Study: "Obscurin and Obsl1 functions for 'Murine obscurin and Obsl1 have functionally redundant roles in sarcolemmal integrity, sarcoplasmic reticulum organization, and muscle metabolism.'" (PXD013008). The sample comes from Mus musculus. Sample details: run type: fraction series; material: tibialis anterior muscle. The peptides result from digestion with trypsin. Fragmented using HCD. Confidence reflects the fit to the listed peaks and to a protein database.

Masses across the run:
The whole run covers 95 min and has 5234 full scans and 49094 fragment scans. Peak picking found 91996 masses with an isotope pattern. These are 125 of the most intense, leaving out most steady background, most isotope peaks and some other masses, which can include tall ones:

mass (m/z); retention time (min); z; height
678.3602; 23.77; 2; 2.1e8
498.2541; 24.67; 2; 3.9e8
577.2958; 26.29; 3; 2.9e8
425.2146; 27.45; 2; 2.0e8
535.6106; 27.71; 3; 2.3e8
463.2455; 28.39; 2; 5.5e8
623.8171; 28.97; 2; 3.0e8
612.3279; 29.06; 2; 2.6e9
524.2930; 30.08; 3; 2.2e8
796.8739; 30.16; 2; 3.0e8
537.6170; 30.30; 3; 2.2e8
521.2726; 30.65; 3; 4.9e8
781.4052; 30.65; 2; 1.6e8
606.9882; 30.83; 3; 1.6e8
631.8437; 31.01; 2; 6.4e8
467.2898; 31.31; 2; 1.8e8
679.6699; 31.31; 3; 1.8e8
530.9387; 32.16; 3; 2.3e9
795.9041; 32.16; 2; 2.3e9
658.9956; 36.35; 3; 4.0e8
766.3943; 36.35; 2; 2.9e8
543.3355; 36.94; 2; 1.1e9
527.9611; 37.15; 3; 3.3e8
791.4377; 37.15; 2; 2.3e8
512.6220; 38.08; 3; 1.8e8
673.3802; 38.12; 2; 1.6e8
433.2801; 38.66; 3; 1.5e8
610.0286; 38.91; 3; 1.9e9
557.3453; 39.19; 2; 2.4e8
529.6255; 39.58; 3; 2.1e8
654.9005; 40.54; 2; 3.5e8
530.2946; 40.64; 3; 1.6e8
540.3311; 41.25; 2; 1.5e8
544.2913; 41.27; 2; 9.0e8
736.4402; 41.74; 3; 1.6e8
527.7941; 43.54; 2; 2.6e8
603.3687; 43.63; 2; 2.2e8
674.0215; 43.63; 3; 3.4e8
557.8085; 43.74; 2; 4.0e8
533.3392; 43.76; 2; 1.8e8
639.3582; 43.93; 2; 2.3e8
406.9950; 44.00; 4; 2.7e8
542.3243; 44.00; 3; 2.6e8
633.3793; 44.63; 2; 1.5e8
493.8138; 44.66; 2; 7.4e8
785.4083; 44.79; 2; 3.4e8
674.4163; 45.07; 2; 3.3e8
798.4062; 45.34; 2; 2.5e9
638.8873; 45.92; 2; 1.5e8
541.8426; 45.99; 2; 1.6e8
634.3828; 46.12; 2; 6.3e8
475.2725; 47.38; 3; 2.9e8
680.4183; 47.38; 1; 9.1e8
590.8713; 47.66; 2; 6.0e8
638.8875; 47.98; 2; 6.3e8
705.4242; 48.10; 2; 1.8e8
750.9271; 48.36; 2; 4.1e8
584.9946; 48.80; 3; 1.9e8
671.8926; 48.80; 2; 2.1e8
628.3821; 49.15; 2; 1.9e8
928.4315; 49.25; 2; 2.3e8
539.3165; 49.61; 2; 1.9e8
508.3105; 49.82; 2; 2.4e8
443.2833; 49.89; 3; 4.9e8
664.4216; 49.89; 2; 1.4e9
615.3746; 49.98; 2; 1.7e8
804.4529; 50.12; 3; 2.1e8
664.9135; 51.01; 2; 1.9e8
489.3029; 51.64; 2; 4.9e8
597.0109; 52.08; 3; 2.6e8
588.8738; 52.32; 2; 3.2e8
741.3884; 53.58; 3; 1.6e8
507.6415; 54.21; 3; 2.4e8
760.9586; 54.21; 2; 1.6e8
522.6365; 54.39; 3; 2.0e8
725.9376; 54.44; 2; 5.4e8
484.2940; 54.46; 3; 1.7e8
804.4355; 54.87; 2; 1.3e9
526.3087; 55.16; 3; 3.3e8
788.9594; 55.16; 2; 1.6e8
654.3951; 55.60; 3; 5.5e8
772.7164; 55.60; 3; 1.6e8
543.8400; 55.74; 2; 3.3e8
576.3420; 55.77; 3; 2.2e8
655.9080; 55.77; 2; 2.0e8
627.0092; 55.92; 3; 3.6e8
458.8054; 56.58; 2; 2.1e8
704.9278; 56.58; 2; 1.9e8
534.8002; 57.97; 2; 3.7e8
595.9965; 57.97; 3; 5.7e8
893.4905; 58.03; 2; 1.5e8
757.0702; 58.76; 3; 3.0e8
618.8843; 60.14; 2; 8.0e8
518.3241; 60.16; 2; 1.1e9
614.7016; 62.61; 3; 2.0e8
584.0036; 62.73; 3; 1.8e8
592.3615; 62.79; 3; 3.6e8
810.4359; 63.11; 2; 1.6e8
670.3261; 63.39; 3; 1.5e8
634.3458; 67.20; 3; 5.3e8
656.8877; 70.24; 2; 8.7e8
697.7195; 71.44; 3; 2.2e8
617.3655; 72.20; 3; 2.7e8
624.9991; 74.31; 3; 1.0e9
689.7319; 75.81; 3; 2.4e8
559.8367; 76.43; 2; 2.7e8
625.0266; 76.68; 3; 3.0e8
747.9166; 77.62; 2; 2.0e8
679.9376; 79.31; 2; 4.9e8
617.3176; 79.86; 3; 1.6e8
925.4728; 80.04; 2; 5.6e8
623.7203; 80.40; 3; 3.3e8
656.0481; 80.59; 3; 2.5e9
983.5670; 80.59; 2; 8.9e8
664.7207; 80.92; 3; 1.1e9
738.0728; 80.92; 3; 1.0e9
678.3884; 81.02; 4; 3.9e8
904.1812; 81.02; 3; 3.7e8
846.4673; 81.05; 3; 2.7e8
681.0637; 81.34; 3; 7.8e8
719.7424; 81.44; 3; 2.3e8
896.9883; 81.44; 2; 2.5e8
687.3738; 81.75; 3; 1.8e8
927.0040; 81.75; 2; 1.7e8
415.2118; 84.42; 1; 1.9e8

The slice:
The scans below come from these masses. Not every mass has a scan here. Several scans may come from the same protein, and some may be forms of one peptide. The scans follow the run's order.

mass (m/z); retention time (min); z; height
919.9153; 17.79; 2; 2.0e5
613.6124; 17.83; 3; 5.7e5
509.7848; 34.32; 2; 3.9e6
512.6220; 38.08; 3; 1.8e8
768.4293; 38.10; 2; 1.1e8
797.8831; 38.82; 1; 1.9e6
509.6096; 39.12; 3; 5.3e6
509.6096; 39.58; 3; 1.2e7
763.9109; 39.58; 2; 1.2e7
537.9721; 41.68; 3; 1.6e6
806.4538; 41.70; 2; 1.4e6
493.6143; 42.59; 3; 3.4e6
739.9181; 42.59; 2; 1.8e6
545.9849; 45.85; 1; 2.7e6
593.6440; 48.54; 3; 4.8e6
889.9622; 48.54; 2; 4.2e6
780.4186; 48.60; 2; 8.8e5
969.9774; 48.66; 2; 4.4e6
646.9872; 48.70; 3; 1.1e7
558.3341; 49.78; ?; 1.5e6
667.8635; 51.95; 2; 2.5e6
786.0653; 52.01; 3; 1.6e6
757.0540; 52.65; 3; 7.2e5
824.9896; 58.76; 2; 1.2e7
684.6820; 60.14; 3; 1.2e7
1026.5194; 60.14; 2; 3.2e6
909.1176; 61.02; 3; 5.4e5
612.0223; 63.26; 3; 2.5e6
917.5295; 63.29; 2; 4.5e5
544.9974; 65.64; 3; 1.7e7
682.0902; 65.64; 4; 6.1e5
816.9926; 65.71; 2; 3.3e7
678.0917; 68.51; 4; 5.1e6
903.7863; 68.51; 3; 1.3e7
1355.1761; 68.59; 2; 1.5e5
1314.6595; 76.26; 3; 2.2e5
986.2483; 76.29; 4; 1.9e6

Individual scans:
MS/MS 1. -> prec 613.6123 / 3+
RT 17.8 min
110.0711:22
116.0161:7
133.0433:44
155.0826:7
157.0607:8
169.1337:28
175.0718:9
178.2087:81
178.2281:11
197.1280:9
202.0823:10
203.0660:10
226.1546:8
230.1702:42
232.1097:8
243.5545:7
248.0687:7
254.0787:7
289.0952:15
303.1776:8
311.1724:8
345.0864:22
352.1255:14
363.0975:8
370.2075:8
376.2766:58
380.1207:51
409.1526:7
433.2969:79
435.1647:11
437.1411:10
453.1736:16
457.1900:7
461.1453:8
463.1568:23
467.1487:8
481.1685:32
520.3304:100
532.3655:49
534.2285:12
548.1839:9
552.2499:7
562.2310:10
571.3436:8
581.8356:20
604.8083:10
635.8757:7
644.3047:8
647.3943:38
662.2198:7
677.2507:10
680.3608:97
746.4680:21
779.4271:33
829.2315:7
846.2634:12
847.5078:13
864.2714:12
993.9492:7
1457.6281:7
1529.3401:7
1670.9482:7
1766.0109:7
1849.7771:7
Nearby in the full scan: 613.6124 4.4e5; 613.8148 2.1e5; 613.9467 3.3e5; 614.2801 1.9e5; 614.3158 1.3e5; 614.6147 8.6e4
ID: DSC[Carbamidomethyl]QGDSGGPVVC[Carbamidomethyl]SGK[TMT6plex]
Probability: 99%
Next best: none
Source protein: Serine protease 1 (PRSS1, P00760, Bos taurus), a common contaminant
Ions assigned: 376.2766 is y1; 433.2969 is y2; 520.3304 is y3; 680.3608 is y4; 779.4271 is y5; 203.0660 is b2; 363.0975 is b3; 548.1839 is b5; 864.2714 is b9; 345.0864 is b3-H2O; 846.2634 is b9-H2O; 175.0718 is a2; 202.0823 is internal SGG; 311.1724 is internal GGPV; 461.1453 is internal C[Carbamidomethyl]QGD; 133.0433 is imm(C(cam)); 230.1702 is intact tag

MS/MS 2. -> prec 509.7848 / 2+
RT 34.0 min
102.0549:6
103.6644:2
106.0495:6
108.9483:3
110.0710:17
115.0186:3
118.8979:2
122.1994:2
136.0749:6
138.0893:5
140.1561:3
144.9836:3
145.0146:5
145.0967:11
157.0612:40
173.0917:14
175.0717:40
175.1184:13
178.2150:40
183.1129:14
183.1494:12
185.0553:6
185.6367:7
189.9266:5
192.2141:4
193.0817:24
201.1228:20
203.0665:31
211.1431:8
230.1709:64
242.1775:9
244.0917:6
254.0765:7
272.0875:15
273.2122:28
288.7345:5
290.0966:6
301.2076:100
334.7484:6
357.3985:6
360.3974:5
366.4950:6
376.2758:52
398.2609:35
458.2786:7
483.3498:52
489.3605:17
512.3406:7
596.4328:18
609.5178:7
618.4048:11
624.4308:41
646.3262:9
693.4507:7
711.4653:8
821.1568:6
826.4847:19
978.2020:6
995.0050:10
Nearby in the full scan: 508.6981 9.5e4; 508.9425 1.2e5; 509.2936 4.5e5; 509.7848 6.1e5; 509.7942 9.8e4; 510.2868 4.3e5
ID: [TMT6plex]-APILSDSS
Probability: 98%
Next best: none
Source protein: Serine protease 1 (PRSS1, P00760, Bos taurus), a common contaminant
Ions assigned: 106.0495 is y1; 193.0817 is y2; 301.2076 is b1; 398.2609 is b2; 624.4308 is b4; 711.4653 is b5; 826.4847 is b6; 175.0717 is y2-H2O; 290.0966 is y3-H2O; 693.4507 is b5-H2O; 273.2122 is a1; 483.3498 is a3; 596.4328 is a4; 230.1709 is intact tag

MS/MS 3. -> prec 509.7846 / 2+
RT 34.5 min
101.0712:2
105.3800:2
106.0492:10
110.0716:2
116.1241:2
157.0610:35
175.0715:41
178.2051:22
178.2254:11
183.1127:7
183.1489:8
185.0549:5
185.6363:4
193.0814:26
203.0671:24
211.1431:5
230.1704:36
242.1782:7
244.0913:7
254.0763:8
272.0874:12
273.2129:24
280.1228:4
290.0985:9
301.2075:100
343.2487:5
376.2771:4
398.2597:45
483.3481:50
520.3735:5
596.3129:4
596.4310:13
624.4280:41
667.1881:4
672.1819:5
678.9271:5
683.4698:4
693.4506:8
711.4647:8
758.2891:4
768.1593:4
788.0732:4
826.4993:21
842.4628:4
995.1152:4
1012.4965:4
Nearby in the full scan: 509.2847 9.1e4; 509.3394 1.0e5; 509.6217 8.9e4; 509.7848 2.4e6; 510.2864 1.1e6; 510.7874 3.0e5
The same precursor as scan 2. Recurring here: scan 2's b1, b2, b4, b5, y1 and y2.
ID: [TMT6plex]-APILSDSS
Probability: 99%
Next best: none
Source protein: Serine protease 1 (PRSS1, P00760, Bos taurus), a common contaminant
Ions assigned: 106.0492 is y1; 193.0814 is y2; 301.2075 is b1; 398.2597 is b2; 624.4280 is b4; 711.4647 is b5; 175.0715 is y2-H2O; 290.0985 is y3-H2O; 693.4506 is b5-H2O; 273.2129 is a1; 483.3481 is a3; 596.4310 is a4; 683.4698 is a5; 183.1489 is internal PI-CO; 185.0549 is internal SD-H2O; 203.0671 is internal SD; 211.1431 is internal PI; 230.1704 is intact tag

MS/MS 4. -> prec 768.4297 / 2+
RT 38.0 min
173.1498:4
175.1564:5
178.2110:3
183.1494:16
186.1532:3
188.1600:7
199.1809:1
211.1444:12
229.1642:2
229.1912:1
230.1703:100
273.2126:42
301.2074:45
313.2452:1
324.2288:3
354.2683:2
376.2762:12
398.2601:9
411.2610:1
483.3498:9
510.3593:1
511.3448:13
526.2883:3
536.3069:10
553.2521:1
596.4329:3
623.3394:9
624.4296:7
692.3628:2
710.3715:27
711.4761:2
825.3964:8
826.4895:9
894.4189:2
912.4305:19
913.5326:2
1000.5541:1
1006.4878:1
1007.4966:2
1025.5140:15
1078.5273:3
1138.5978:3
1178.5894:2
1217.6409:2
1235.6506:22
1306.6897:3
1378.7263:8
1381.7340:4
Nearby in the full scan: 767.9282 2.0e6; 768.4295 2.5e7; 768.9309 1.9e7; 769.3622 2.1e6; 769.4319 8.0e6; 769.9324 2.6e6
Relative to scan 2, this peptide measures about 517.29 Da heavier. Shared peaks include that scan's b1, b2, b4 and b6. Shifted by that mass: scan 2's y1 to 623.3394 (y3 here), y2 to 710.3715 (y4 here).
ID: [TMT6plex]-APILSDSSC[Carbamidomethyl]K[TMT6plex]
Probability: 99%
Next best: none
Source protein: Serine protease 1 (PRSS1, P00760, Bos taurus), a common contaminant
Ions assigned: 376.2762 is y1; 536.3069 is y2; 623.3394 is y3; 710.3715 is y4; 825.3964 is y5; 912.4305 is y6; 1025.5140 is y7; 1138.5978 is y8; 1235.6506 is y9; 301.2074 is b1; 398.2601 is b2; 511.3448 is b3; 624.4296 is b4; 826.4895 is b6; 1000.5541 is b8; 692.3628 is y4-H2O; 894.4189 is y6-H2O; 1007.4966 is y7-H2O; 1217.6409 is y9-H2O; 273.2126 is a1; 483.3498 is a3; 596.4329 is a4; 183.1494 is internal PI-CO; 211.1444 is internal PI; 324.2288 is internal PIL; 411.2610 is internal PILS; 526.2883 is internal PILSD; 230.1703 is intact tag

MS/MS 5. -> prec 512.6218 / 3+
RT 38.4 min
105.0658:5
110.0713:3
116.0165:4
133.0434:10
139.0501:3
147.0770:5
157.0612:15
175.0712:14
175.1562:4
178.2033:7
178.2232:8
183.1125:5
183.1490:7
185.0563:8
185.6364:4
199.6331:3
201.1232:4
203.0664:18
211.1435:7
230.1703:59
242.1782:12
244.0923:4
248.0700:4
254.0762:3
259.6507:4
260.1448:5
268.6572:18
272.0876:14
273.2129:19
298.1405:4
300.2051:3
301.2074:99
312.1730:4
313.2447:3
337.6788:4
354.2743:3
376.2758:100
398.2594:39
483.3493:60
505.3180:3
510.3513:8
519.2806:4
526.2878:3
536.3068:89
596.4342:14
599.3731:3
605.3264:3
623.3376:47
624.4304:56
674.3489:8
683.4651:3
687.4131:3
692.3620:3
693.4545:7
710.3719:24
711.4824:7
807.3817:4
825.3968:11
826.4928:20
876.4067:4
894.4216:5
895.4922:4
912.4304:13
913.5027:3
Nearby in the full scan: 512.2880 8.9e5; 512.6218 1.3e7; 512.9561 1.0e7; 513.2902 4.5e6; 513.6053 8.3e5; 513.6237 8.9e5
The same neutral mass as scan 4, at another charge and at about the same time. Shared peaks include that scan's b4, b6, y1, y2, y3, y4, y5 and y6.
ID: [TMT6plex]-APILSDSSC[Carbamidomethyl]K[TMT6plex]
Probability: 99%
Next best: none
Source protein: Serine protease 1 (PRSS1, P00760, Bos taurus), a common contaminant
Ions assigned: 376.2758 is y1; 536.3068 is y2; 268.6572 is y2²⁺; 623.3376 is y3; 312.1730 is y3²⁺; 710.3719 is y4; 825.3968 is y5; 912.4304 is y6; 301.2074 is b1; 398.2594 is b2; 624.4304 is b4; 826.4928 is b6; 519.2806 is y2-NH3; 260.1448 is y2-NH3²⁺; 605.3264 is y3-H2O; 692.3620 is y4-H2O; 807.3817 is y5-H2O; 894.4216 is y6-H2O; 693.4545 is b5-H2O; 273.2129 is a1; 483.3493 is a3; 596.4342 is a4; 147.0770 is internal SS-CO; 157.0612 is internal SS-H2O; 175.0712 is internal SS; 183.1125 is internal LS-H2O; 183.1490 is internal PI-CO; 185.0563 is internal SD-H2O; 201.1232 is internal LS; 203.0664 is internal SD; 211.1435 is internal PI; 248.0700 is internal SC[Carbamidomethyl]; 526.2878 is internal PILSD; 133.0434 is imm(C(cam)); 230.1703 is intact tag

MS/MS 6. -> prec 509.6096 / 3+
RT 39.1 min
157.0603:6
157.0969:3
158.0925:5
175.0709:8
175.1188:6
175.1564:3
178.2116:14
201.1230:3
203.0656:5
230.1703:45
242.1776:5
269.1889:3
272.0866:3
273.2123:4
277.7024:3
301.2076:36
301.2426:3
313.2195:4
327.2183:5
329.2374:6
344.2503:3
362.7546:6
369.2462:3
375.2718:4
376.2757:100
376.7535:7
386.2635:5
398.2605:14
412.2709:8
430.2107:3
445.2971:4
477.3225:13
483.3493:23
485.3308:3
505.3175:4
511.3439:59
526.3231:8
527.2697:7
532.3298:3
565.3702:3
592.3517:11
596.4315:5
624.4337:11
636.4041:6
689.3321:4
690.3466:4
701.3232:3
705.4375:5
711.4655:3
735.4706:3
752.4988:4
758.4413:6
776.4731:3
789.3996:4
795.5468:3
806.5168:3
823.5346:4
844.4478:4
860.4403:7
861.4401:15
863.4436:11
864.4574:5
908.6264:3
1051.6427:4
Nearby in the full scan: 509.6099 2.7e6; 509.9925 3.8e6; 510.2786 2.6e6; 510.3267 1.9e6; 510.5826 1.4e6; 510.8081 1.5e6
Relative to scan 5, this peptide measures about 9.04 Da lighter. The peaks in common include that scan's b1, b2, b4 and y1. Moved by the same mass: scan 5's y2 to 527.2697.
ID: [TMT6plex]-APILSDSSC[Trioxidation]K[TMT6plex]
Probability: 90%
Next best: none
Source protein: Serine protease 1 (PRSS1, P00760, Bos taurus), a common contaminant
Ions assigned: 376.2757 is y1; 527.2697 is y2; 301.2076 is b1; 398.2605 is b2; 511.3439 is b3; 624.4337 is b4; 711.4655 is b5; 273.2123 is a1; 483.3493 is a3; 596.4315 is a4; 157.0603 is internal SS-H2O; 175.0709 is internal SS; 201.1230 is internal LS; 203.0656 is internal SD; 230.1703 is intact tag

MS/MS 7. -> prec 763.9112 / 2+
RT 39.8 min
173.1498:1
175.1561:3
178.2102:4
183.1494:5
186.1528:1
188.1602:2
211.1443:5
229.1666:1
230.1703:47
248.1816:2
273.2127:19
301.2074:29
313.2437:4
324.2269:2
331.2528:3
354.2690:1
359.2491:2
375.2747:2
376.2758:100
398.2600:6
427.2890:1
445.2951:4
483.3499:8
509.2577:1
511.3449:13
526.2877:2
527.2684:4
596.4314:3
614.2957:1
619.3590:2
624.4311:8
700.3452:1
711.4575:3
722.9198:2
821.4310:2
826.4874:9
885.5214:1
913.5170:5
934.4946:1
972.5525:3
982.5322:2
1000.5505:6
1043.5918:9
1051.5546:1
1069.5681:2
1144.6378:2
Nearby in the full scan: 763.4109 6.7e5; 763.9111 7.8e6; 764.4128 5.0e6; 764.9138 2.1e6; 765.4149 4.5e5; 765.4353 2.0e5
The same neutral mass as scan 6, at another charge. The peaks in common include that scan's b1, b2, b3, b4, b5, y1 and y2.
ID: [TMT6plex]-APILSDSSC[Trioxidation]K[TMT6plex]
Probability: 90%
Next best: none
Source protein: Serine protease 1 (PRSS1, P00760, Bos taurus), a common contaminant
Ions assigned: 376.2758 is y1; 527.2684 is y2; 614.2957 is y3; 301.2074 is b1; 398.2600 is b2; 511.3449 is b3; 624.4311 is b4; 711.4575 is b5; 826.4874 is b6; 913.5170 is b7; 1000.5505 is b8; 359.2491 is y1-NH3; 509.2577 is y2-H2O; 982.5322 is b8-H2O; 273.2127 is a1; 483.3499 is a3; 596.4314 is a4; 885.5214 is a7; 972.5525 is a8; 183.1494 is internal PI-CO; 211.1443 is internal PI; 324.2269 is internal PIL; 526.2877 is internal PILSD; 230.1703 is intact tag

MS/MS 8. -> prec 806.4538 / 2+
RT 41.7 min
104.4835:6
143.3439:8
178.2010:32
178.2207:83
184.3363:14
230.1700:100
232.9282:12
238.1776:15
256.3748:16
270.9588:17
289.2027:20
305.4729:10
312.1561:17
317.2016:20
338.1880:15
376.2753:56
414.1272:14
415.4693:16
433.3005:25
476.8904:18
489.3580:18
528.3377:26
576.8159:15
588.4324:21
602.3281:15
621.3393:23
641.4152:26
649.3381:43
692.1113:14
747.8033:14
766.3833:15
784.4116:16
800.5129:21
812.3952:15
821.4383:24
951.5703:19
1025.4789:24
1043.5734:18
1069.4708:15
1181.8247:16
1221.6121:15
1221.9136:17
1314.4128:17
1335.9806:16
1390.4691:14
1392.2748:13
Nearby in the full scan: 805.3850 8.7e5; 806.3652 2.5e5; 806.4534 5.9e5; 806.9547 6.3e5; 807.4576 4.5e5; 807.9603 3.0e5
ID: [TMT6plex]-SSGTSYPDVLK[TMT6plex]
Probability: 99%
Next best: none
Source protein: Serine protease 1 (PRSS1, P00760, Bos taurus), a common contaminant
Ions assigned: 376.2753 is y1; 489.3580 is y2; 588.4324 is y3; 800.5129 is y5; 317.2016 is b1; 649.3381 is b5; 812.3952 is b6; 289.2027 is a1; 621.3393 is a5; 312.1561 is internal PDV; 230.1700 is intact tag

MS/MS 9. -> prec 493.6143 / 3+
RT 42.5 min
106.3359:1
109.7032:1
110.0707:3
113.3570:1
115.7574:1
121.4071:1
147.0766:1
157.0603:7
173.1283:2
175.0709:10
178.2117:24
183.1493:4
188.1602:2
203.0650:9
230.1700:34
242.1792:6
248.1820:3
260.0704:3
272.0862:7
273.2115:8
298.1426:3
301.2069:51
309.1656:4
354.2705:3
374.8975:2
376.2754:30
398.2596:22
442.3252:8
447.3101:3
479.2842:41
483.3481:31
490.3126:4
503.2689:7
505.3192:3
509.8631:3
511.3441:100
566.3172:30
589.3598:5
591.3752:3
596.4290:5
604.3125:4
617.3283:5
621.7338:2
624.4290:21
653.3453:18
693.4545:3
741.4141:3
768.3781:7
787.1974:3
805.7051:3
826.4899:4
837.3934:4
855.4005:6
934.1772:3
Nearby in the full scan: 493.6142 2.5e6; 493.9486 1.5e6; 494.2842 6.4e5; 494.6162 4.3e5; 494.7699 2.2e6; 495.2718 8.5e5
Compared with scan 5, this peptide measures about 57.02 Da lighter. Recurring here: scan 5's b1, b2, b4, b6 and y1. Shifted by that mass: that scan's y2 to 479.2842, y3 to 566.3172, y4 to 653.3453, y5 to 768.3781, y6 to 855.4005.
ID: [TMT6plex]-APILSDSSCK[TMT6plex]
Probability: 99%
Next best: none
Source protein: Serine protease 1 (PRSS1, P00760, Bos taurus), a common contaminant
Ions assigned: 376.2754 is y1; 479.2842 is y2; 566.3172 is y3; 653.3453 is y4; 768.3781 is y5; 855.4005 is y6; 301.2069 is b1; 398.2596 is b2; 511.3441 is b3; 624.4290 is b4; 826.4899 is b6; 837.3934 is y6-H2O; 693.4545 is b5-H2O; 273.2115 is a1; 483.3481 is a3; 596.4290 is a4; 147.0766 is internal SS-CO; 157.0603 is internal SS-H2O; 175.0709 is internal SS; 203.0650 is internal SD; 230.1700 is intact tag

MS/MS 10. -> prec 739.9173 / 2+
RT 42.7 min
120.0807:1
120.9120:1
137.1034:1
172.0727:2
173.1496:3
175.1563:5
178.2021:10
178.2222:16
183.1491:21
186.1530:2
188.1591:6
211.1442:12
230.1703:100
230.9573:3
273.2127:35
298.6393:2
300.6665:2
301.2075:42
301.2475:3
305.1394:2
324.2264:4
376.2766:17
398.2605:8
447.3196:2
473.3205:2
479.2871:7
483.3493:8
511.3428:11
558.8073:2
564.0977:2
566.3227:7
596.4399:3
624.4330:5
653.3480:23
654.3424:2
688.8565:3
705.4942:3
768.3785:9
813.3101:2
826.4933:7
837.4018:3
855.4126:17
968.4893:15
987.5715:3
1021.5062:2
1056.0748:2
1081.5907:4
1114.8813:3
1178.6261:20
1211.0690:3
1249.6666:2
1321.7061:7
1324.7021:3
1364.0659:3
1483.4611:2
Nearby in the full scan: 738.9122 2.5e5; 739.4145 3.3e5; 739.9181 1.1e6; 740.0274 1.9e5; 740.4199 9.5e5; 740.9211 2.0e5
Same neutral mass as scan 9, at another charge and at about the same time. The peaks in common include that scan's b4, b6, y1, y2, y3, y4, y5 and y6.
ID: [TMT6plex]-APILSDSSCK[TMT6plex]
Probability: 99%
Next best: none
Source protein: Serine protease 1 (PRSS1, P00760, Bos taurus), a common contaminant
Ions assigned: 376.2766 is y1; 479.2871 is y2; 566.3227 is y3; 653.3480 is y4; 768.3785 is y5; 855.4126 is y6; 968.4893 is y7; 1081.5907 is y8; 1178.6261 is y9; 301.2075 is b1; 398.2605 is b2; 511.3428 is b3; 624.4330 is b4; 826.4933 is b6; 837.4018 is y6-H2O; 273.2127 is a1; 483.3493 is a3; 183.1491 is internal PI-CO; 211.1442 is internal PI; 324.2264 is internal PIL; 230.1703 is intact tag

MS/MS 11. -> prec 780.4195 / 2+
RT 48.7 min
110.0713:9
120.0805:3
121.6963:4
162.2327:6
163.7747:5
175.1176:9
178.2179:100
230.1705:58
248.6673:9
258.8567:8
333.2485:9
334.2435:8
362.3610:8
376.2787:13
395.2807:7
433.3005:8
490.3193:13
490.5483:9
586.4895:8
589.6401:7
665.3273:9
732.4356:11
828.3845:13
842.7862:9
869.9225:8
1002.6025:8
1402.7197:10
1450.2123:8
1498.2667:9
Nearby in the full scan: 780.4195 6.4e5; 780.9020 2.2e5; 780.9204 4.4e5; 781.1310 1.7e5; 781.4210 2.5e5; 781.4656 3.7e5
ID: [TMT6plex]-FC[Carbamidomethyl]AGYLEGGK[TMT6plex]
Probability: 99%
Next best: none
Source protein: Serine protease 1 (PRSS1, P00760, Bos taurus), a common contaminant
Ions assigned: 376.2787 is y1; 433.3005 is y2; 490.3193 is y3; 732.4356 is y5; 665.3273 is b4; 828.3845 is b5; 120.0805 is imm(F); 230.1705 is intact tag

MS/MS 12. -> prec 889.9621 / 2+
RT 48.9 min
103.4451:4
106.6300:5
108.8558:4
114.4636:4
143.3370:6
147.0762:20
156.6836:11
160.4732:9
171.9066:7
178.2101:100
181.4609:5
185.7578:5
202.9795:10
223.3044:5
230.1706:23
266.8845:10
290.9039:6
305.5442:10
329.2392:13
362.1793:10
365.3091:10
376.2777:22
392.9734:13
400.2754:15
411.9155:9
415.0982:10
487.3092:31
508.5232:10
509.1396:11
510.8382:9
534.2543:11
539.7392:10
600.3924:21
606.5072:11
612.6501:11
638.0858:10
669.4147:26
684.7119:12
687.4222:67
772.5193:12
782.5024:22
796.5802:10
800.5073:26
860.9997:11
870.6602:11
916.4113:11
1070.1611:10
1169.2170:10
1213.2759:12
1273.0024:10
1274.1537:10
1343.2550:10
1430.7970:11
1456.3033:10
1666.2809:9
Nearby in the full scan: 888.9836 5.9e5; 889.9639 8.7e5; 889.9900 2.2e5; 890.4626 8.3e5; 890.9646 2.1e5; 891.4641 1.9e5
ID: [TMT6plex]-VASISLPTSC[Carbamidomethyl]ASAGTQ
Probability: 99%
Next best: none
Source protein: Serine protease 1 (PRSS1, P00760, Bos taurus), a common contaminant
Ions assigned: 147.0762 is y1; 534.2543 is y6; 329.2392 is b1; 400.2754 is b2; 487.3092 is b3; 600.3924 is b4; 687.4222 is b5; 800.5073 is b6; 669.4147 is b5-H2O; 782.5024 is b6-H2O; 230.1706 is intact tag

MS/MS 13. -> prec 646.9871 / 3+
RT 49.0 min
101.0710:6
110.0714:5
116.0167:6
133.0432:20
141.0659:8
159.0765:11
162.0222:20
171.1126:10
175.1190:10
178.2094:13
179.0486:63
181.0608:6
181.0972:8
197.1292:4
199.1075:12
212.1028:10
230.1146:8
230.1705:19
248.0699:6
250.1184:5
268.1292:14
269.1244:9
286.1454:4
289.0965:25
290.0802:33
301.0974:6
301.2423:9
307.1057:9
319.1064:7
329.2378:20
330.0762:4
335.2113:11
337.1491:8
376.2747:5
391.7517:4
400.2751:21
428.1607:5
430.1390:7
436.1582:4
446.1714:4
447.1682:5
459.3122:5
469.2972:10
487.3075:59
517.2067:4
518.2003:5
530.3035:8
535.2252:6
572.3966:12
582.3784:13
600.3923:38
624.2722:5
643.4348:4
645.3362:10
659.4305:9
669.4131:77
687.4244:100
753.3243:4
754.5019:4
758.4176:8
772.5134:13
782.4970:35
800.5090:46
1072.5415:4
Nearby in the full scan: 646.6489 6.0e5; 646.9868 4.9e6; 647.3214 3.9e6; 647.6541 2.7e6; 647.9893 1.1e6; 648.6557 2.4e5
Against scan 12, this peptide measures about 160.03 Da heavier. The peaks in common include scan 12's b1, b2, b3, b4, b5 and b6. Shifted by that mass: scan 12's y1 to 307.1057 (y2 here).
ID: [TMT6plex]-VASISLPTSC[Carbamidomethyl]ASAGTQC[Carbamidomethyl]
Probability: 99%
Next best: none
Source protein: Serine protease 1 (PRSS1, P00760, Bos taurus), a common contaminant
Ions assigned: 179.0486 is y1; 307.1057 is y2; 329.2378 is b1; 400.2751 is b2; 487.3075 is b3; 600.3923 is b4; 687.4244 is b5; 800.5090 is b6; 289.0965 is y2-H2O; 290.0802 is y2-NH3; 447.1682 is y4-H2O; 518.2003 is y5-H2O; 469.2972 is b3-H2O; 582.3784 is b4-H2O; 669.4131 is b5-H2O; 782.4970 is b6-H2O; 301.2423 is a1; 459.3122 is a3; 572.3966 is a4; 659.4305 is a5; 772.5134 is a6; 141.0659 is internal AS-H2O; 159.0765 is internal AS; 171.1126 is internal PT-CO; 181.0972 is internal PT-H2O; 199.1075 is internal PT; 212.1028 is internal TQ-H2O; 230.1146 is internal TQ; 248.0699 is internal SC[Carbamidomethyl]; 301.0974 is internal SC[Carbamidomethyl]A-H2O; 319.1064 is internal SC[Carbamidomethyl]A; 446.1714 is internal PTSC[Carbamidomethyl]; 517.2067 is internal PTSC[Carbamidomethyl]A; 101.0710 is imm(Q); 133.0432 is imm(C(cam)); 230.1705 is intact tag

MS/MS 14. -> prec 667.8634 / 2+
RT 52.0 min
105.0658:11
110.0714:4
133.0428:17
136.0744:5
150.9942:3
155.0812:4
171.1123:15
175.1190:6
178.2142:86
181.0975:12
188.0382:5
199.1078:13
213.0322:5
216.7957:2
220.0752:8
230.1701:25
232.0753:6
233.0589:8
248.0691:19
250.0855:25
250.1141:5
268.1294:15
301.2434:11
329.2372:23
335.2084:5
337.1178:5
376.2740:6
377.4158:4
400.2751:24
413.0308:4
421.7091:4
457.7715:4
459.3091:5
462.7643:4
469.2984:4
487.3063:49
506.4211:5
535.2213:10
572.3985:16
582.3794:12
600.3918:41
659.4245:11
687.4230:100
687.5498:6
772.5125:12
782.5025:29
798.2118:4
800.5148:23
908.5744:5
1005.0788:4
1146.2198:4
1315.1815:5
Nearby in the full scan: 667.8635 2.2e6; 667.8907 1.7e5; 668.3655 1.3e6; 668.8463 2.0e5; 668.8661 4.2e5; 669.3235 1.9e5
Against scan 12, this peptide measures about 444.20 Da lighter. The peaks in common include scan 12's b1, b2, b3, b4, b5 and b6.
ID: [TMT6plex]-VASISLPTSC[Carbamidomethyl]A
Probability: 99%
Next best: none
Source protein: Serine protease 1 (PRSS1, P00760, Bos taurus), a common contaminant
Ions assigned: 250.0855 is y2; 337.1178 is y3; 535.2213 is y5; 329.2372 is b1; 400.2751 is b2; 487.3063 is b3; 600.3918 is b4; 687.4230 is b5; 800.5148 is b6; 232.0753 is y2-H2O; 469.2984 is b3-H2O; 582.3794 is b4-H2O; 782.5025 is b6-H2O; 301.2434 is a1; 459.3091 is a3; 572.3985 is a4; 659.4245 is a5; 772.5125 is a6; 171.1123 is internal PT-CO; 181.0975 is internal PT-H2O; 199.1078 is internal PT; 220.0752 is internal SC[Carbamidomethyl]-CO; 248.0691 is internal SC[Carbamidomethyl]; 133.0428 is imm(C(cam)); 230.1701 is intact tag

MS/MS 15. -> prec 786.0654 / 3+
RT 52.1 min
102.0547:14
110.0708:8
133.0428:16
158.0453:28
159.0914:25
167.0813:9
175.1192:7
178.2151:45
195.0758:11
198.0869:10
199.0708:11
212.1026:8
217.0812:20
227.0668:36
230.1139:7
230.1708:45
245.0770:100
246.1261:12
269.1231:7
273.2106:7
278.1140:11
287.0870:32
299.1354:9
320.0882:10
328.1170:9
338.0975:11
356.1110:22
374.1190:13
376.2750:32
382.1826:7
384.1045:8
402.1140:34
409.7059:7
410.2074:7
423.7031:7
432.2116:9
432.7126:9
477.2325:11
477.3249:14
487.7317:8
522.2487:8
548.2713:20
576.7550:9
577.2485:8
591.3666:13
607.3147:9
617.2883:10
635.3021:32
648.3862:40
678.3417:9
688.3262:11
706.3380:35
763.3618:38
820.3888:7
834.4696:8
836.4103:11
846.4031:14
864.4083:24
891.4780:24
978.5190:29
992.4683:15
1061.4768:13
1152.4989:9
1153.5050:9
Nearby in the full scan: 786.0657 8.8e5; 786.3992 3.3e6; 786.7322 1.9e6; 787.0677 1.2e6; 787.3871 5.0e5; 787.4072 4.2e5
ID: [TMT6plex]-SC[Carbamidomethyl]ASAGTQC[Carbamidomethyl]LISGWGNTK[TMT6plex]
Probability: 99%
Next best: none
Source protein: Serine protease 1 (PRSS1, P00760, Bos taurus), a common contaminant
Ions assigned: 376.2750 is y1; 477.3249 is y2; 591.3666 is y3; 648.3862 is y4; 834.4696 is y5; 891.4780 is y6; 978.5190 is y7; 477.2325 is b2; 548.2713 is b3; 635.3021 is b4; 706.3380 is b5; 763.3618 is b6; 864.4083 is b7; 992.4683 is b8; 1152.4989 is b9; 617.2883 is b4-H2O; 688.3262 is b5-H2O; 846.4031 is b7-H2O; 678.3417 is a5; 836.4103 is a7; 212.1026 is internal ASA-H2O; 230.1139 is internal ASA; 133.0428 is imm(C(cam)); 159.0914 is imm(W); 230.1708 is intact tag; 1153.5050 is b9 isotope

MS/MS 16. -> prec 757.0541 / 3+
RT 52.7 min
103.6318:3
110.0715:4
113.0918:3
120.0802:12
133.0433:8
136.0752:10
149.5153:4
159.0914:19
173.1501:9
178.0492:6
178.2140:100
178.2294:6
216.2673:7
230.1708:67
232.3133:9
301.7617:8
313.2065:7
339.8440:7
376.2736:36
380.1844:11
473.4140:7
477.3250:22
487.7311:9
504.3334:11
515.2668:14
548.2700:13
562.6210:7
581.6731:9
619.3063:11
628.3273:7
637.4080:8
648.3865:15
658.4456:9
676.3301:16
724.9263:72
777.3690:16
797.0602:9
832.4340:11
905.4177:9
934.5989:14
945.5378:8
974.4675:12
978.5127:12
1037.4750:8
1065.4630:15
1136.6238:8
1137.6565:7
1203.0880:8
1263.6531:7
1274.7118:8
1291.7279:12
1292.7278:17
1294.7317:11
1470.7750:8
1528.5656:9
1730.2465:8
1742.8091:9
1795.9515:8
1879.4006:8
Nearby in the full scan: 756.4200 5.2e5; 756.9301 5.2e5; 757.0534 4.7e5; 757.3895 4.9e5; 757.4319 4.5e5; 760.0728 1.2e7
Against scan 15, this peptide measures about 87.03 Da lighter. The peaks in common include that scan's y1, y2, y4 and y7. Moved by the same mass: that scan's b4 to 548.2700 (b3 here), b5 to 619.3063 (b4 here), b6 to 676.3301 (b5 here), b7 to 777.3690 (b6 here), b8 to 905.4177 (b7 here).
ID: [TMT6plex]-C[Carbamidomethyl]ASAGTQC[Carbamidomethyl]LISGWGNTK[TMT6plex]
Probability: 99%
Next best: none
Source protein: Serine protease 1 (PRSS1, P00760, Bos taurus), a common contaminant
Ions assigned: 376.2736 is y1; 477.3250 is y2; 648.3865 is y4; 978.5127 is y7; 548.2700 is b3; 619.3063 is b4; 676.3301 is b5; 777.3690 is b6; 905.4177 is b7; 1065.4630 is b8; 1037.4750 is a8; 515.2668 is internal QC[Carbamidomethyl]LI; 133.0433 is imm(C(cam)); 159.0914 is imm(W); 230.1708 is intact tag

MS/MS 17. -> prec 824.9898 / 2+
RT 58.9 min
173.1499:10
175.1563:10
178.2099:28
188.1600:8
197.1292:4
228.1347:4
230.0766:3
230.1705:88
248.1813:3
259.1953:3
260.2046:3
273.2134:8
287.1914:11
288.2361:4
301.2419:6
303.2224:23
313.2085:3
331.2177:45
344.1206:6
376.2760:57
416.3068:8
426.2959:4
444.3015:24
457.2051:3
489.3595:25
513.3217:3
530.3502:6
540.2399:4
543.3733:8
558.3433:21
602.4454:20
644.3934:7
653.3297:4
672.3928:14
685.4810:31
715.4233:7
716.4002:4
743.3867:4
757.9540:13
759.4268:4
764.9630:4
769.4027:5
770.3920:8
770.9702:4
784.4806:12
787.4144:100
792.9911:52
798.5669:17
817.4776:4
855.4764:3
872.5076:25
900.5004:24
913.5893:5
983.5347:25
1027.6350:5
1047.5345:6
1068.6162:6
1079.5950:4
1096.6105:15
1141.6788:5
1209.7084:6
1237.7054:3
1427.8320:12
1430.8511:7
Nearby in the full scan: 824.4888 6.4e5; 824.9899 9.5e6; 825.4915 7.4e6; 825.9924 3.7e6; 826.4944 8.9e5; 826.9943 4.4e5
ID: [TMT6plex]-TLNNDIM[Oxidation]LIK[TMT6plex]
Probability: 98%
Next best: none
Source protein: Serine protease 1 (PRSS1, P00760, Bos taurus) (or a close relative), a common contaminant
Ions assigned: 376.2760 is y1; 489.3595 is y2; 602.4454 is y3; 331.2177 is b1; 444.3015 is b2; 558.3433 is b3; 672.3928 is b4; 787.4144 is b5; 900.5004 is b6; 1047.5345 is b7; 685.4810 is y4-CH4SO; 798.5669 is y5-CH4SO; 913.5893 is y6-CH4SO; 1027.6350 is y7-CH4SO; 1141.6788 is y8-CH4SO; 426.2959 is b2-H2O; 769.4027 is b5-H2O; 770.3920 is b5-NH3; 983.5347 is b7-CH4SO; 1209.7084 is b9-CH4SO; 303.2224 is a1; 416.3068 is a2; 530.3502 is a3; 644.3934 is a4; 872.5076 is a6; 792.9911 is precursor-CH4SO²⁺; 228.1347 is internal LN; 230.0766 is internal ND; 344.1206 is internal NND; 457.2051 is internal LNND; 230.1705 is intact tag

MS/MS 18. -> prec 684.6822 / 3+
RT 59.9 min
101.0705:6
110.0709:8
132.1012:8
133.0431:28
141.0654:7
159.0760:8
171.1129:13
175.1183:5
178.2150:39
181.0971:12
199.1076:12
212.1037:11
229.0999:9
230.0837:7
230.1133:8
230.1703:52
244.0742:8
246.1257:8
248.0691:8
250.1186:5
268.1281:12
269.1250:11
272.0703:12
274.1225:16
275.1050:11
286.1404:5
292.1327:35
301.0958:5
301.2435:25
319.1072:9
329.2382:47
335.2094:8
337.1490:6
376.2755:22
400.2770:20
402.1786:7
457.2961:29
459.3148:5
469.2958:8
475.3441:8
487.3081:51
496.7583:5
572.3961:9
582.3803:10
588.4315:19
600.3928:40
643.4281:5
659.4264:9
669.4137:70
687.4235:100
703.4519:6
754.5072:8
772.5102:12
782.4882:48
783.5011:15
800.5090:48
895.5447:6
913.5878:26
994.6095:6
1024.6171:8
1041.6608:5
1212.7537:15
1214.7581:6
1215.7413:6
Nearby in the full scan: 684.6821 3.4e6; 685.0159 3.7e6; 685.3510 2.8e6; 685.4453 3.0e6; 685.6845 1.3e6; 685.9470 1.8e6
Against scan 13, the neutral mass is about 113.09 Da heavier. Recurring here: scan 13's b1, b2, b3, b4, b5 and b6. Moved by the same mass: scan 13's y1 to 292.1327 (y2 here).
ID: [TMT6plex]-VASISLPTSC[Carbamidomethyl]ASAGTQC[Carbamidomethyl]L
Probability: 90%
Next best: none
Source protein: Serine protease 1 (PRSS1, P00760, Bos taurus), a common contaminant
Ions assigned: 132.1012 is y1; 292.1327 is y2; 329.2382 is b1; 400.2770 is b2; 487.3081 is b3; 600.3928 is b4; 687.4235 is b5; 800.5090 is b6; 274.1225 is y2-H2O; 402.1786 is y3-H2O; 469.2958 is b3-H2O; 582.3803 is b4-H2O; 669.4137 is b5-H2O; 301.2435 is a1; 459.3148 is a3; 572.3961 is a4; 659.4264 is a5; 772.5102 is a6; 141.0654 is internal AS-H2O; 159.0760 is internal AS; 171.1129 is internal PT-CO; 181.0971 is internal PT-H2O; 199.1076 is internal PT; 212.1037 is internal TQ-H2O; 230.1133 is internal TQ; 248.0691 is internal SC[Carbamidomethyl]; 268.1281 is internal PTS-H2O; 286.1404 is internal PTS; 301.0958 is internal SC[Carbamidomethyl]A-H2O; 319.1072 is internal SC[Carbamidomethyl]A; 101.0705 is imm(Q); 133.0431 is imm(C(cam)); 230.1703 is intact tag

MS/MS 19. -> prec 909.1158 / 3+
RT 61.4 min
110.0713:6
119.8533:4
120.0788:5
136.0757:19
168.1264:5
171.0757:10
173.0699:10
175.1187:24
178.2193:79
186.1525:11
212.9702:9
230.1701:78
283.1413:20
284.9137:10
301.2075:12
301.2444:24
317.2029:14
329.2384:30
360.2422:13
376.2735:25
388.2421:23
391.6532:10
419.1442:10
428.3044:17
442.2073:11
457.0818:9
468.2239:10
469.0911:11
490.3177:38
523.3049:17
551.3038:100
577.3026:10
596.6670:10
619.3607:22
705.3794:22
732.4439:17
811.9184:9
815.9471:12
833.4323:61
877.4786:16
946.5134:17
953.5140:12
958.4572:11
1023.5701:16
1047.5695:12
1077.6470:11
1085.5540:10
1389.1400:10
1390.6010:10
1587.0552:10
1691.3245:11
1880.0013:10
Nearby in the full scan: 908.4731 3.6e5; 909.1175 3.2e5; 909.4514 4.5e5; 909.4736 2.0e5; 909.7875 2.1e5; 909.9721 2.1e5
Relative to scan 11, the neutral mass is about 1165.50 Da heavier. Recurring here: scan 11's y1, y3 and y5.
ID: [TMT6plex]-SAYPGQITSNM[Oxidation]FC[Carbamidomethyl]AGYLEGGK[TMT6plex]
Probability: 99%
Next best: none
Source protein: Serine protease 1 (PRSS1, P00760, Bos taurus), a common contaminant
Ions assigned: 376.2735 is y1; 490.3177 is y3; 619.3607 is y4; 732.4439 is y5; 1023.5701 is y8; 317.2029 is b1; 388.2421 is b2; 551.3038 is b3; 705.3794 is b5; 833.4323 is b6; 946.5134 is b7; 1047.5695 is b8; 360.2422 is a2; 523.3049 is a3; 283.1413 is internal PGQ; 120.0788 is imm(F); 136.0757 is imm(Y); 230.1701 is intact tag

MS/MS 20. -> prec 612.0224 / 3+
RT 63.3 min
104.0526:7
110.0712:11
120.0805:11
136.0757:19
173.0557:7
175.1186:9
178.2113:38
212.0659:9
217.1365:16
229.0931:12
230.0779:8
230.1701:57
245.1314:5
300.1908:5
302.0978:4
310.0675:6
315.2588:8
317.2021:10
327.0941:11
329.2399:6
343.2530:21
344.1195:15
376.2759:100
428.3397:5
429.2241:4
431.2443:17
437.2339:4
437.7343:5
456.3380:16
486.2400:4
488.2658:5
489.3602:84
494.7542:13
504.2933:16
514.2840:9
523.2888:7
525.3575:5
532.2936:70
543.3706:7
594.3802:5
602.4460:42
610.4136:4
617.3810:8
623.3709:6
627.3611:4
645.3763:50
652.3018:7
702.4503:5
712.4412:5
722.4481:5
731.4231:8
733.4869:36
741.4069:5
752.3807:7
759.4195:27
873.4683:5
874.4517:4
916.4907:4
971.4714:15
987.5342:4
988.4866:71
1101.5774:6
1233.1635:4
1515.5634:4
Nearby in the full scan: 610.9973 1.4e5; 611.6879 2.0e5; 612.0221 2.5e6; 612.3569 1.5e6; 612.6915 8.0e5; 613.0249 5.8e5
Compared with scan 17, this peptide measures about 185.08 Da heavier. Shared peaks include scan 17's y1, y2 and y3.
ID: [TMT6plex]-SNTLNNDIMLIK[TMT6plex]
Probability: 99%
Next best: none
Source protein: Serine protease 1 (PRSS1, P00760, Bos taurus), a common contaminant
Ions assigned: 376.2759 is y1; 489.3602 is y2; 602.4460 is y3; 733.4869 is y4; 317.2021 is b1; 431.2443 is b2; 532.2936 is b3; 645.3763 is b4; 759.4195 is b5; 873.4683 is b6; 988.4866 is b7; 1101.5774 is b8; 514.2840 is b3-H2O; 627.3611 is b4-H2O; 741.4069 is b5-H2O; 971.4714 is b7-NH3; 504.2933 is a3; 617.3810 is a4; 731.4231 is a5; 217.1365 is internal IM-CO; 229.0931 is internal NN; 230.0779 is internal ND; 245.1314 is internal IM; 344.1195 is internal NND; 104.0526 is imm(M); 230.1701 is intact tag

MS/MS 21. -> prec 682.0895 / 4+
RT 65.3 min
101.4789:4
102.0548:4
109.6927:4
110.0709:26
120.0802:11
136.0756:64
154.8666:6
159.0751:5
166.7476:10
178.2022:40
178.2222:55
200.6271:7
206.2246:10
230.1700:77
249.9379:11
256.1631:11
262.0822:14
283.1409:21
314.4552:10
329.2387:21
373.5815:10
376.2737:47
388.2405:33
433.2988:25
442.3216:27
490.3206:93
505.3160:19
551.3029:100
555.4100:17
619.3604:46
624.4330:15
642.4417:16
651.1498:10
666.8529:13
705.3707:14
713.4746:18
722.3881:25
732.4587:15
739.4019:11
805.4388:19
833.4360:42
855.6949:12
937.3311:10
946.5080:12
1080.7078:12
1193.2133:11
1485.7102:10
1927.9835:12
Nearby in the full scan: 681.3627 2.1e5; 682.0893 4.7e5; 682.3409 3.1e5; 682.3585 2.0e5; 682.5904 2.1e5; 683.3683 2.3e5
The same neutral mass as scan 19, at another charge, but 4 min later. Recurring here: that scan's b3, b5, b6, b7, y1, y3, y4 and y5.
ID: [TMT6plex]-SAYPGQITSNM[Oxidation]FC[Carbamidomethyl]AGYLEGGK[TMT6plex]
Probability: 99%
Next best: none
Source protein: Serine protease 1 (PRSS1, P00760, Bos taurus), a common contaminant
Ions assigned: 376.2737 is y1; 433.2988 is y2; 490.3206 is y3; 619.3604 is y4; 732.4587 is y5; 388.2405 is b2; 551.3029 is b3; 705.3707 is b5; 833.4360 is b6; 946.5080 is b7; 805.4388 is a6; 283.1409 is internal PGQ; 102.0548 is imm(E); 120.0802 is imm(F); 136.0756 is imm(Y); 230.1700 is intact tag

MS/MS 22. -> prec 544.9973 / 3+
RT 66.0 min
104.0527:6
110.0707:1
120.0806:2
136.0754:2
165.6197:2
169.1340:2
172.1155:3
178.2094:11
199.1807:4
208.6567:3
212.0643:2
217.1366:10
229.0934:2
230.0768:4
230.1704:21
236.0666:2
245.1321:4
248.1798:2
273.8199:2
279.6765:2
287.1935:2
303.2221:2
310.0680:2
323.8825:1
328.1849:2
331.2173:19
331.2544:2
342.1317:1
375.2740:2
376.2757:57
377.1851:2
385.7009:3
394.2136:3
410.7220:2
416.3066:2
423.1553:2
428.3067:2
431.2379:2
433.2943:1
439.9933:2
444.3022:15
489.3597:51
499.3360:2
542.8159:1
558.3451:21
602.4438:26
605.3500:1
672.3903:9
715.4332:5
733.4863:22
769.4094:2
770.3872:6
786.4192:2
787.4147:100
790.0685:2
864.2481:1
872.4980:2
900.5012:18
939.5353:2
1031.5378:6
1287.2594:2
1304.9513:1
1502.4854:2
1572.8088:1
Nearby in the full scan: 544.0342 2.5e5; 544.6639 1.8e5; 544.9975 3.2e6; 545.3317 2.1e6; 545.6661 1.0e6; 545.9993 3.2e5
Against scan 17, the neutral mass is about 15.99 Da lighter. The peaks in common include that scan's b2, b3, b4, b5, b6, y1, y2 and y3. Moved by the same mass: that scan's b7 to 1031.5378.
ID: [TMT6plex]-TLNNDIMLIK[TMT6plex]
Probability: 98%
Next best: none
Source protein: Serine protease 1 (PRSS1, P00760, Bos taurus) (or a close relative), a common contaminant
Ions assigned: 376.2757 is y1; 489.3597 is y2; 602.4438 is y3; 733.4863 is y4; 331.2173 is b1; 444.3022 is b2; 558.3451 is b3; 672.3903 is b4; 787.4147 is b5; 900.5012 is b6; 1031.5378 is b7; 769.4094 is b5-H2O; 770.3872 is b5-NH3; 303.2221 is a1; 416.3066 is a2; 872.4980 is a6; 217.1366 is internal IM-CO; 229.0934 is internal NN; 230.0768 is internal ND; 245.1321 is internal IM; 104.0527 is imm(M); 230.1704 is intact tag

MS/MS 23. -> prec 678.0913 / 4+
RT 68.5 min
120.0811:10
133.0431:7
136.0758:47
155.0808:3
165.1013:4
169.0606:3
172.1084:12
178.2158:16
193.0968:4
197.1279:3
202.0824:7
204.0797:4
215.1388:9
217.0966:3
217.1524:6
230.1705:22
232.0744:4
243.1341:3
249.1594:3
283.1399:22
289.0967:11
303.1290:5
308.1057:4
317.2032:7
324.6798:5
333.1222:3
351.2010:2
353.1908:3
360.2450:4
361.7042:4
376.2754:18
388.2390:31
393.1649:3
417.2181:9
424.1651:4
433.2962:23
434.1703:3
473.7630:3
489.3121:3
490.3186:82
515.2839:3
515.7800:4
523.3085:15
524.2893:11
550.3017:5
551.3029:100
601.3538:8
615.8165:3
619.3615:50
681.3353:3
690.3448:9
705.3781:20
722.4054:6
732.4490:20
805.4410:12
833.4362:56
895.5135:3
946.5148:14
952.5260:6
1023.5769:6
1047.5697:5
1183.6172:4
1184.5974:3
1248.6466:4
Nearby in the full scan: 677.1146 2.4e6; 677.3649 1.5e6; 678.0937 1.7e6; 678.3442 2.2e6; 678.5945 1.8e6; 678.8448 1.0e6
Relative to scan 19, the neutral mass is about 15.99 Da lighter. Shared peaks include that scan's b6, b7, b8, y1, y3, y4, y5 and y8.
ID: [TMT6plex]-SAYPGQITSNMFC[Carbamidomethyl]AGYLEGGK[TMT6plex]
Probability: 99%
Next best: none
Source protein: Serine protease 1 (PRSS1, P00760, Bos taurus), a common contaminant
Ions assigned: 376.2754 is y1; 433.2962 is y2; 217.1524 is y2²⁺; 490.3186 is y3; 619.3615 is y4; 732.4490 is y5; 895.5135 is y6; 952.5260 is y7; 1023.5769 is y8; 317.2032 is b1; 388.2390 is b2; 551.3029 is b3; 705.3781 is b5; 833.4362 is b6; 946.5148 is b7; 1047.5697 is b8; 1248.6466 is b10; 601.3538 is y4-H2O; 360.2450 is a2; 523.3085 is a3; 805.4410 is a6; 155.0808 is internal PG; 197.1279 is internal IT-H2O; 202.0824 is internal SN; 204.0797 is internal C[Carbamidomethyl]A-CO; 215.1388 is internal IT; 232.0744 is internal C[Carbamidomethyl]A; 243.1341 is internal LE; 283.1399 is internal PGQ; 289.0967 is internal C[Carbamidomethyl]AG; 303.1290 is internal TSN; 308.1057 is internal FC[Carbamidomethyl]; 333.1222 is internal SNM; 434.1703 is internal TSNM; 120.0811 is imm(F); 133.0431 is imm(C(cam)); 136.0758 is imm(Y); 230.1705 is intact tag

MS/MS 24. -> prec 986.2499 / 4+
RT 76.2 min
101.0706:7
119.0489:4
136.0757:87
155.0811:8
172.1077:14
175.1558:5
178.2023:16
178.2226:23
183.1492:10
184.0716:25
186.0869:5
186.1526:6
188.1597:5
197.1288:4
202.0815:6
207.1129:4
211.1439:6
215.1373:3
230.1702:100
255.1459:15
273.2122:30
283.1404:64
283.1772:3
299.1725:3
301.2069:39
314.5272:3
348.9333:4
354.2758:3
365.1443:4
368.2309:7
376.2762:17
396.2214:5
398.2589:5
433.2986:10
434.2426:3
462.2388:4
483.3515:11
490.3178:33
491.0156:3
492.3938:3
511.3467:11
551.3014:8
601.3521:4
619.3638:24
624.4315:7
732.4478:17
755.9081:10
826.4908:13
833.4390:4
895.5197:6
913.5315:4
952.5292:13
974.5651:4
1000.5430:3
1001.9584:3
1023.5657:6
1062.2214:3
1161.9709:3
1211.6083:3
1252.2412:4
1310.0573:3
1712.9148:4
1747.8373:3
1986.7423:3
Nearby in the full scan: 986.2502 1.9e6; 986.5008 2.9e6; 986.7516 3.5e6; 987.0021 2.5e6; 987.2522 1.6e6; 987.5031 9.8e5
Compared with scan 21, the neutral mass is about 1216.64 Da heavier. Recurring here: that scan's y1, y2, y3, y4 and y5.
ID: [TMT6plex]-PILSDSSC[Carbamidomethyl]K[TMT6plex]SAYPGQITSNM[Oxidation]FC[Carbamidomethyl]AGYLEGGK[TMT6plex]
Probability: 50%
Next best: [TMT6plex]-PILSDSSC[Carbamidomethyl]K[TMT6plex]SAYP[Oxidation]GQITSNMFC[Carbamidomethyl]AGYLEGGK[TMT6plex], probability 35%; another sequence or form, probability 15%
The fragments leave the site open.
Source protein: Serine protease 1 (PRSS1, P00760, Bos taurus), a common contaminant
Ions assigned, taking the likeliest candidate: 376.2762 is y1; 433.2986 is y2; 490.3178 is y3; 619.3638 is y4; 732.4478 is y5; 895.5197 is y6; 952.5292 is y7; 1023.5657 is y8; 601.3521 is y4-H2O; 283.1404 is internal PGQ; 299.1725 is internal GQI; 101.0706 is imm(Q); 136.0757 is imm(Y); 230.1702 is intact tag

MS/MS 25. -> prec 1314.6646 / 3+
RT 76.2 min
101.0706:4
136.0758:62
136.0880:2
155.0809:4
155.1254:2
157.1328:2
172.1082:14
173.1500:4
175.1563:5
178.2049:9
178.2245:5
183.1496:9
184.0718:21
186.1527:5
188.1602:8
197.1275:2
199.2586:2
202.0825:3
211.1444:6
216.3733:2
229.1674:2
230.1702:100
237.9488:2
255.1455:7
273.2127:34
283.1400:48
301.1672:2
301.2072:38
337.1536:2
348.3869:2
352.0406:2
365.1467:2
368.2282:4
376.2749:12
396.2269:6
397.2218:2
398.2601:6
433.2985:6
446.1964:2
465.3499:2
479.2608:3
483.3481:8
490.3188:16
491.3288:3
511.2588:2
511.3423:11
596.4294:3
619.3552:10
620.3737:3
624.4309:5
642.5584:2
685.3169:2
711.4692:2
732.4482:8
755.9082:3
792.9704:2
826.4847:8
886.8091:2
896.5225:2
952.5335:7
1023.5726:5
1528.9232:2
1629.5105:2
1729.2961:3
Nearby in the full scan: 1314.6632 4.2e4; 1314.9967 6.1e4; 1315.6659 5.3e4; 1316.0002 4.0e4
ID: [TMT6plex]-PILSDSSC[Carbamidomethyl]K[TMT6plex]SAYPGQITSNM[Oxidation]FC[Carbamidomethyl]AGYLEGGK[TMT6plex]
Probability: 40%
Next best: [TMT6plex]-PILSDSSC[Carbamidomethyl]K[TMT6plex]SAYP[Oxidation]GQITSNMFC[Carbamidomethyl]AGYLEGGK[TMT6plex], probability 20%; another sequence or form, probability 40%
The fragments leave the site open.
Source protein: Serine protease 1 (PRSS1, P00760, Bos taurus), a common contaminant, if the peptide is right
Ions assigned, taking the likeliest candidate: 376.2749 is y1; 433.2985 is y2; 490.3188 is y3; 619.3552 is y4; 732.4482 is y5; 952.5335 is y7; 1023.5726 is y8; 283.1400 is internal PGQ; 396.2269 is internal PGQI; 101.0706 is imm(Q); 136.0758 is imm(Y); 230.1702 is intact tag

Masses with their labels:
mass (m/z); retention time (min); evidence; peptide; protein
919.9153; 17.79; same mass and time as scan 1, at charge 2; DSC[Carbamidomethyl]QGDSGGPVVC[Carbamidomethyl]SGK[TMT6plex]; PRSS1 of Bos taurus, a contaminant
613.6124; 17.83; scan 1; DSC[Carbamidomethyl]QGDSGGPVVC[Carbamidomethyl]SGK[TMT6plex]; PRSS1 of Bos taurus, a contaminant
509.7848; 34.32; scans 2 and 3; [TMT6plex]-APILSDSS; PRSS1 of Bos taurus, a contaminant
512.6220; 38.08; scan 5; [TMT6plex]-APILSDSSC[Carbamidomethyl]K[TMT6plex]; PRSS1 of Bos taurus, a contaminant
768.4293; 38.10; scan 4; [TMT6plex]-APILSDSSC[Carbamidomethyl]K[TMT6plex]; PRSS1 of Bos taurus, a contaminant
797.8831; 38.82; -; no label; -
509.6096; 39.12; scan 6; [TMT6plex]-APILSDSSC[Trioxidation]K[TMT6plex]; PRSS1 of Bos taurus, a contaminant
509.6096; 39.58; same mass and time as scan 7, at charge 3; [TMT6plex]-APILSDSSC[Trioxidation]K[TMT6plex]; PRSS1 of Bos taurus, a contaminant
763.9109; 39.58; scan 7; [TMT6plex]-APILSDSSC[Trioxidation]K[TMT6plex]; PRSS1 of Bos taurus, a contaminant
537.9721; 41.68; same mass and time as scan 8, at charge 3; [TMT6plex]-SSGTSYPDVLK[TMT6plex]; PRSS1 of Bos taurus, a contaminant
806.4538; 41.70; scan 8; [TMT6plex]-SSGTSYPDVLK[TMT6plex]; PRSS1 of Bos taurus, a contaminant
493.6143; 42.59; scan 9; [TMT6plex]-APILSDSSCK[TMT6plex]; PRSS1 of Bos taurus, a contaminant
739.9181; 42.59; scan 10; [TMT6plex]-APILSDSSCK[TMT6plex]; PRSS1 of Bos taurus, a contaminant
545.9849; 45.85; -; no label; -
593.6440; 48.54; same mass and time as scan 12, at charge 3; [TMT6plex]-VASISLPTSC[Carbamidomethyl]ASAGTQ; PRSS1 of Bos taurus, a contaminant
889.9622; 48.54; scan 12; [TMT6plex]-VASISLPTSC[Carbamidomethyl]ASAGTQ; PRSS1 of Bos taurus, a contaminant
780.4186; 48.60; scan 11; [TMT6plex]-FC[Carbamidomethyl]AGYLEGGK[TMT6plex]; PRSS1 of Bos taurus, a contaminant
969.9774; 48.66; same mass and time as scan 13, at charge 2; [TMT6plex]-VASISLPTSC[Carbamidomethyl]ASAGTQC[Carbamidomethyl]; PRSS1 of Bos taurus, a contaminant
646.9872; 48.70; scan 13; [TMT6plex]-VASISLPTSC[Carbamidomethyl]ASAGTQC[Carbamidomethyl]; PRSS1 of Bos taurus, a contaminant
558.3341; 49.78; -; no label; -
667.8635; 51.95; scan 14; [TMT6plex]-VASISLPTSC[Carbamidomethyl]A; PRSS1 of Bos taurus, a contaminant
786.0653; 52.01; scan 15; [TMT6plex]-SC[Carbamidomethyl]ASAGTQC[Carbamidomethyl]LISGWGNTK[TMT6plex]; PRSS1 of Bos taurus, a contaminant
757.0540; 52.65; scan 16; [TMT6plex]-C[Carbamidomethyl]ASAGTQC[Carbamidomethyl]LISGWGNTK[TMT6plex]; PRSS1 of Bos taurus, a contaminant
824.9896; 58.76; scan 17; [TMT6plex]-TLNNDIM[Oxidation]LIK[TMT6plex]; PRSS1 of Bos taurus (or a close relative), a contaminant
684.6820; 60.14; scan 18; [TMT6plex]-VASISLPTSC[Carbamidomethyl]ASAGTQC[Carbamidomethyl]L; PRSS1 of Bos taurus, a contaminant
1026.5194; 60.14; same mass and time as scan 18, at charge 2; [TMT6plex]-VASISLPTSC[Carbamidomethyl]ASAGTQC[Carbamidomethyl]L; PRSS1 of Bos taurus, a contaminant
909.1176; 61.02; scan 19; [TMT6plex]-SAYPGQITSNM[Oxidation]FC[Carbamidomethyl]AGYLEGGK[TMT6plex]; PRSS1 of Bos taurus, a contaminant
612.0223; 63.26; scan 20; [TMT6plex]-SNTLNNDIMLIK[TMT6plex]; PRSS1 of Bos taurus, a contaminant
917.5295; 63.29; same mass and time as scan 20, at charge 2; [TMT6plex]-SNTLNNDIMLIK[TMT6plex]; PRSS1 of Bos taurus, a contaminant
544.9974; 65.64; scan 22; [TMT6plex]-TLNNDIMLIK[TMT6plex]; PRSS1 of Bos taurus (or a close relative), a contaminant
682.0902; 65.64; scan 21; [TMT6plex]-SAYPGQITSNM[Oxidation]FC[Carbamidomethyl]AGYLEGGK[TMT6plex]; PRSS1 of Bos taurus, a contaminant
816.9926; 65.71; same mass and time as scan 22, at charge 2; [TMT6plex]-TLNNDIMLIK[TMT6plex]; PRSS1 of Bos taurus (or a close relative), a contaminant
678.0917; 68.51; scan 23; [TMT6plex]-SAYPGQITSNMFC[Carbamidomethyl]AGYLEGGK[TMT6plex]; PRSS1 of Bos taurus, a contaminant
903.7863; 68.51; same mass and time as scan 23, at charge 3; [TMT6plex]-SAYPGQITSNMFC[Carbamidomethyl]AGYLEGGK[TMT6plex]; PRSS1 of Bos taurus, a contaminant
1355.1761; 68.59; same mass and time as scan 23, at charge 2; [TMT6plex]-SAYPGQITSNMFC[Carbamidomethyl]AGYLEGGK[TMT6plex]; PRSS1 of Bos taurus, a contaminant
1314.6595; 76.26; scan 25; [TMT6plex]-PILSDSSC[Carbamidomethyl]K[TMT6plex]SAYPGQITSNM[Oxidation]FC[Carbamidomethyl]AGYLEGGK[TMT6plex] (only a guess); PRSS1 of Bos taurus, a contaminant, if the peptide is right
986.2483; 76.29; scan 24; [TMT6plex]-PILSDSSC[Carbamidomethyl]K[TMT6plex]SAYPGQITSNM[Oxidation]FC[Carbamidomethyl]AGYLEGGK[TMT6plex] (site uncertain); PRSS1 of Bos taurus, a contaminant

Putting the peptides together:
- Scans 1, 2, 3, 4, 5, 6, 7, 8, 9, 10, 11, 12, 13, 14, 15, 16, 17, 18, 19, 20, 21, 22, 23 and 24: 15 peptides of Serine protease 1 (PRSS1, P00760, Bos taurus), a common contaminant. These scans cover residues 101-112, 123-159 and 163-209 of its 246 residues. 1 of the peptides could also come from a close relative. Scan 25 may belong here too.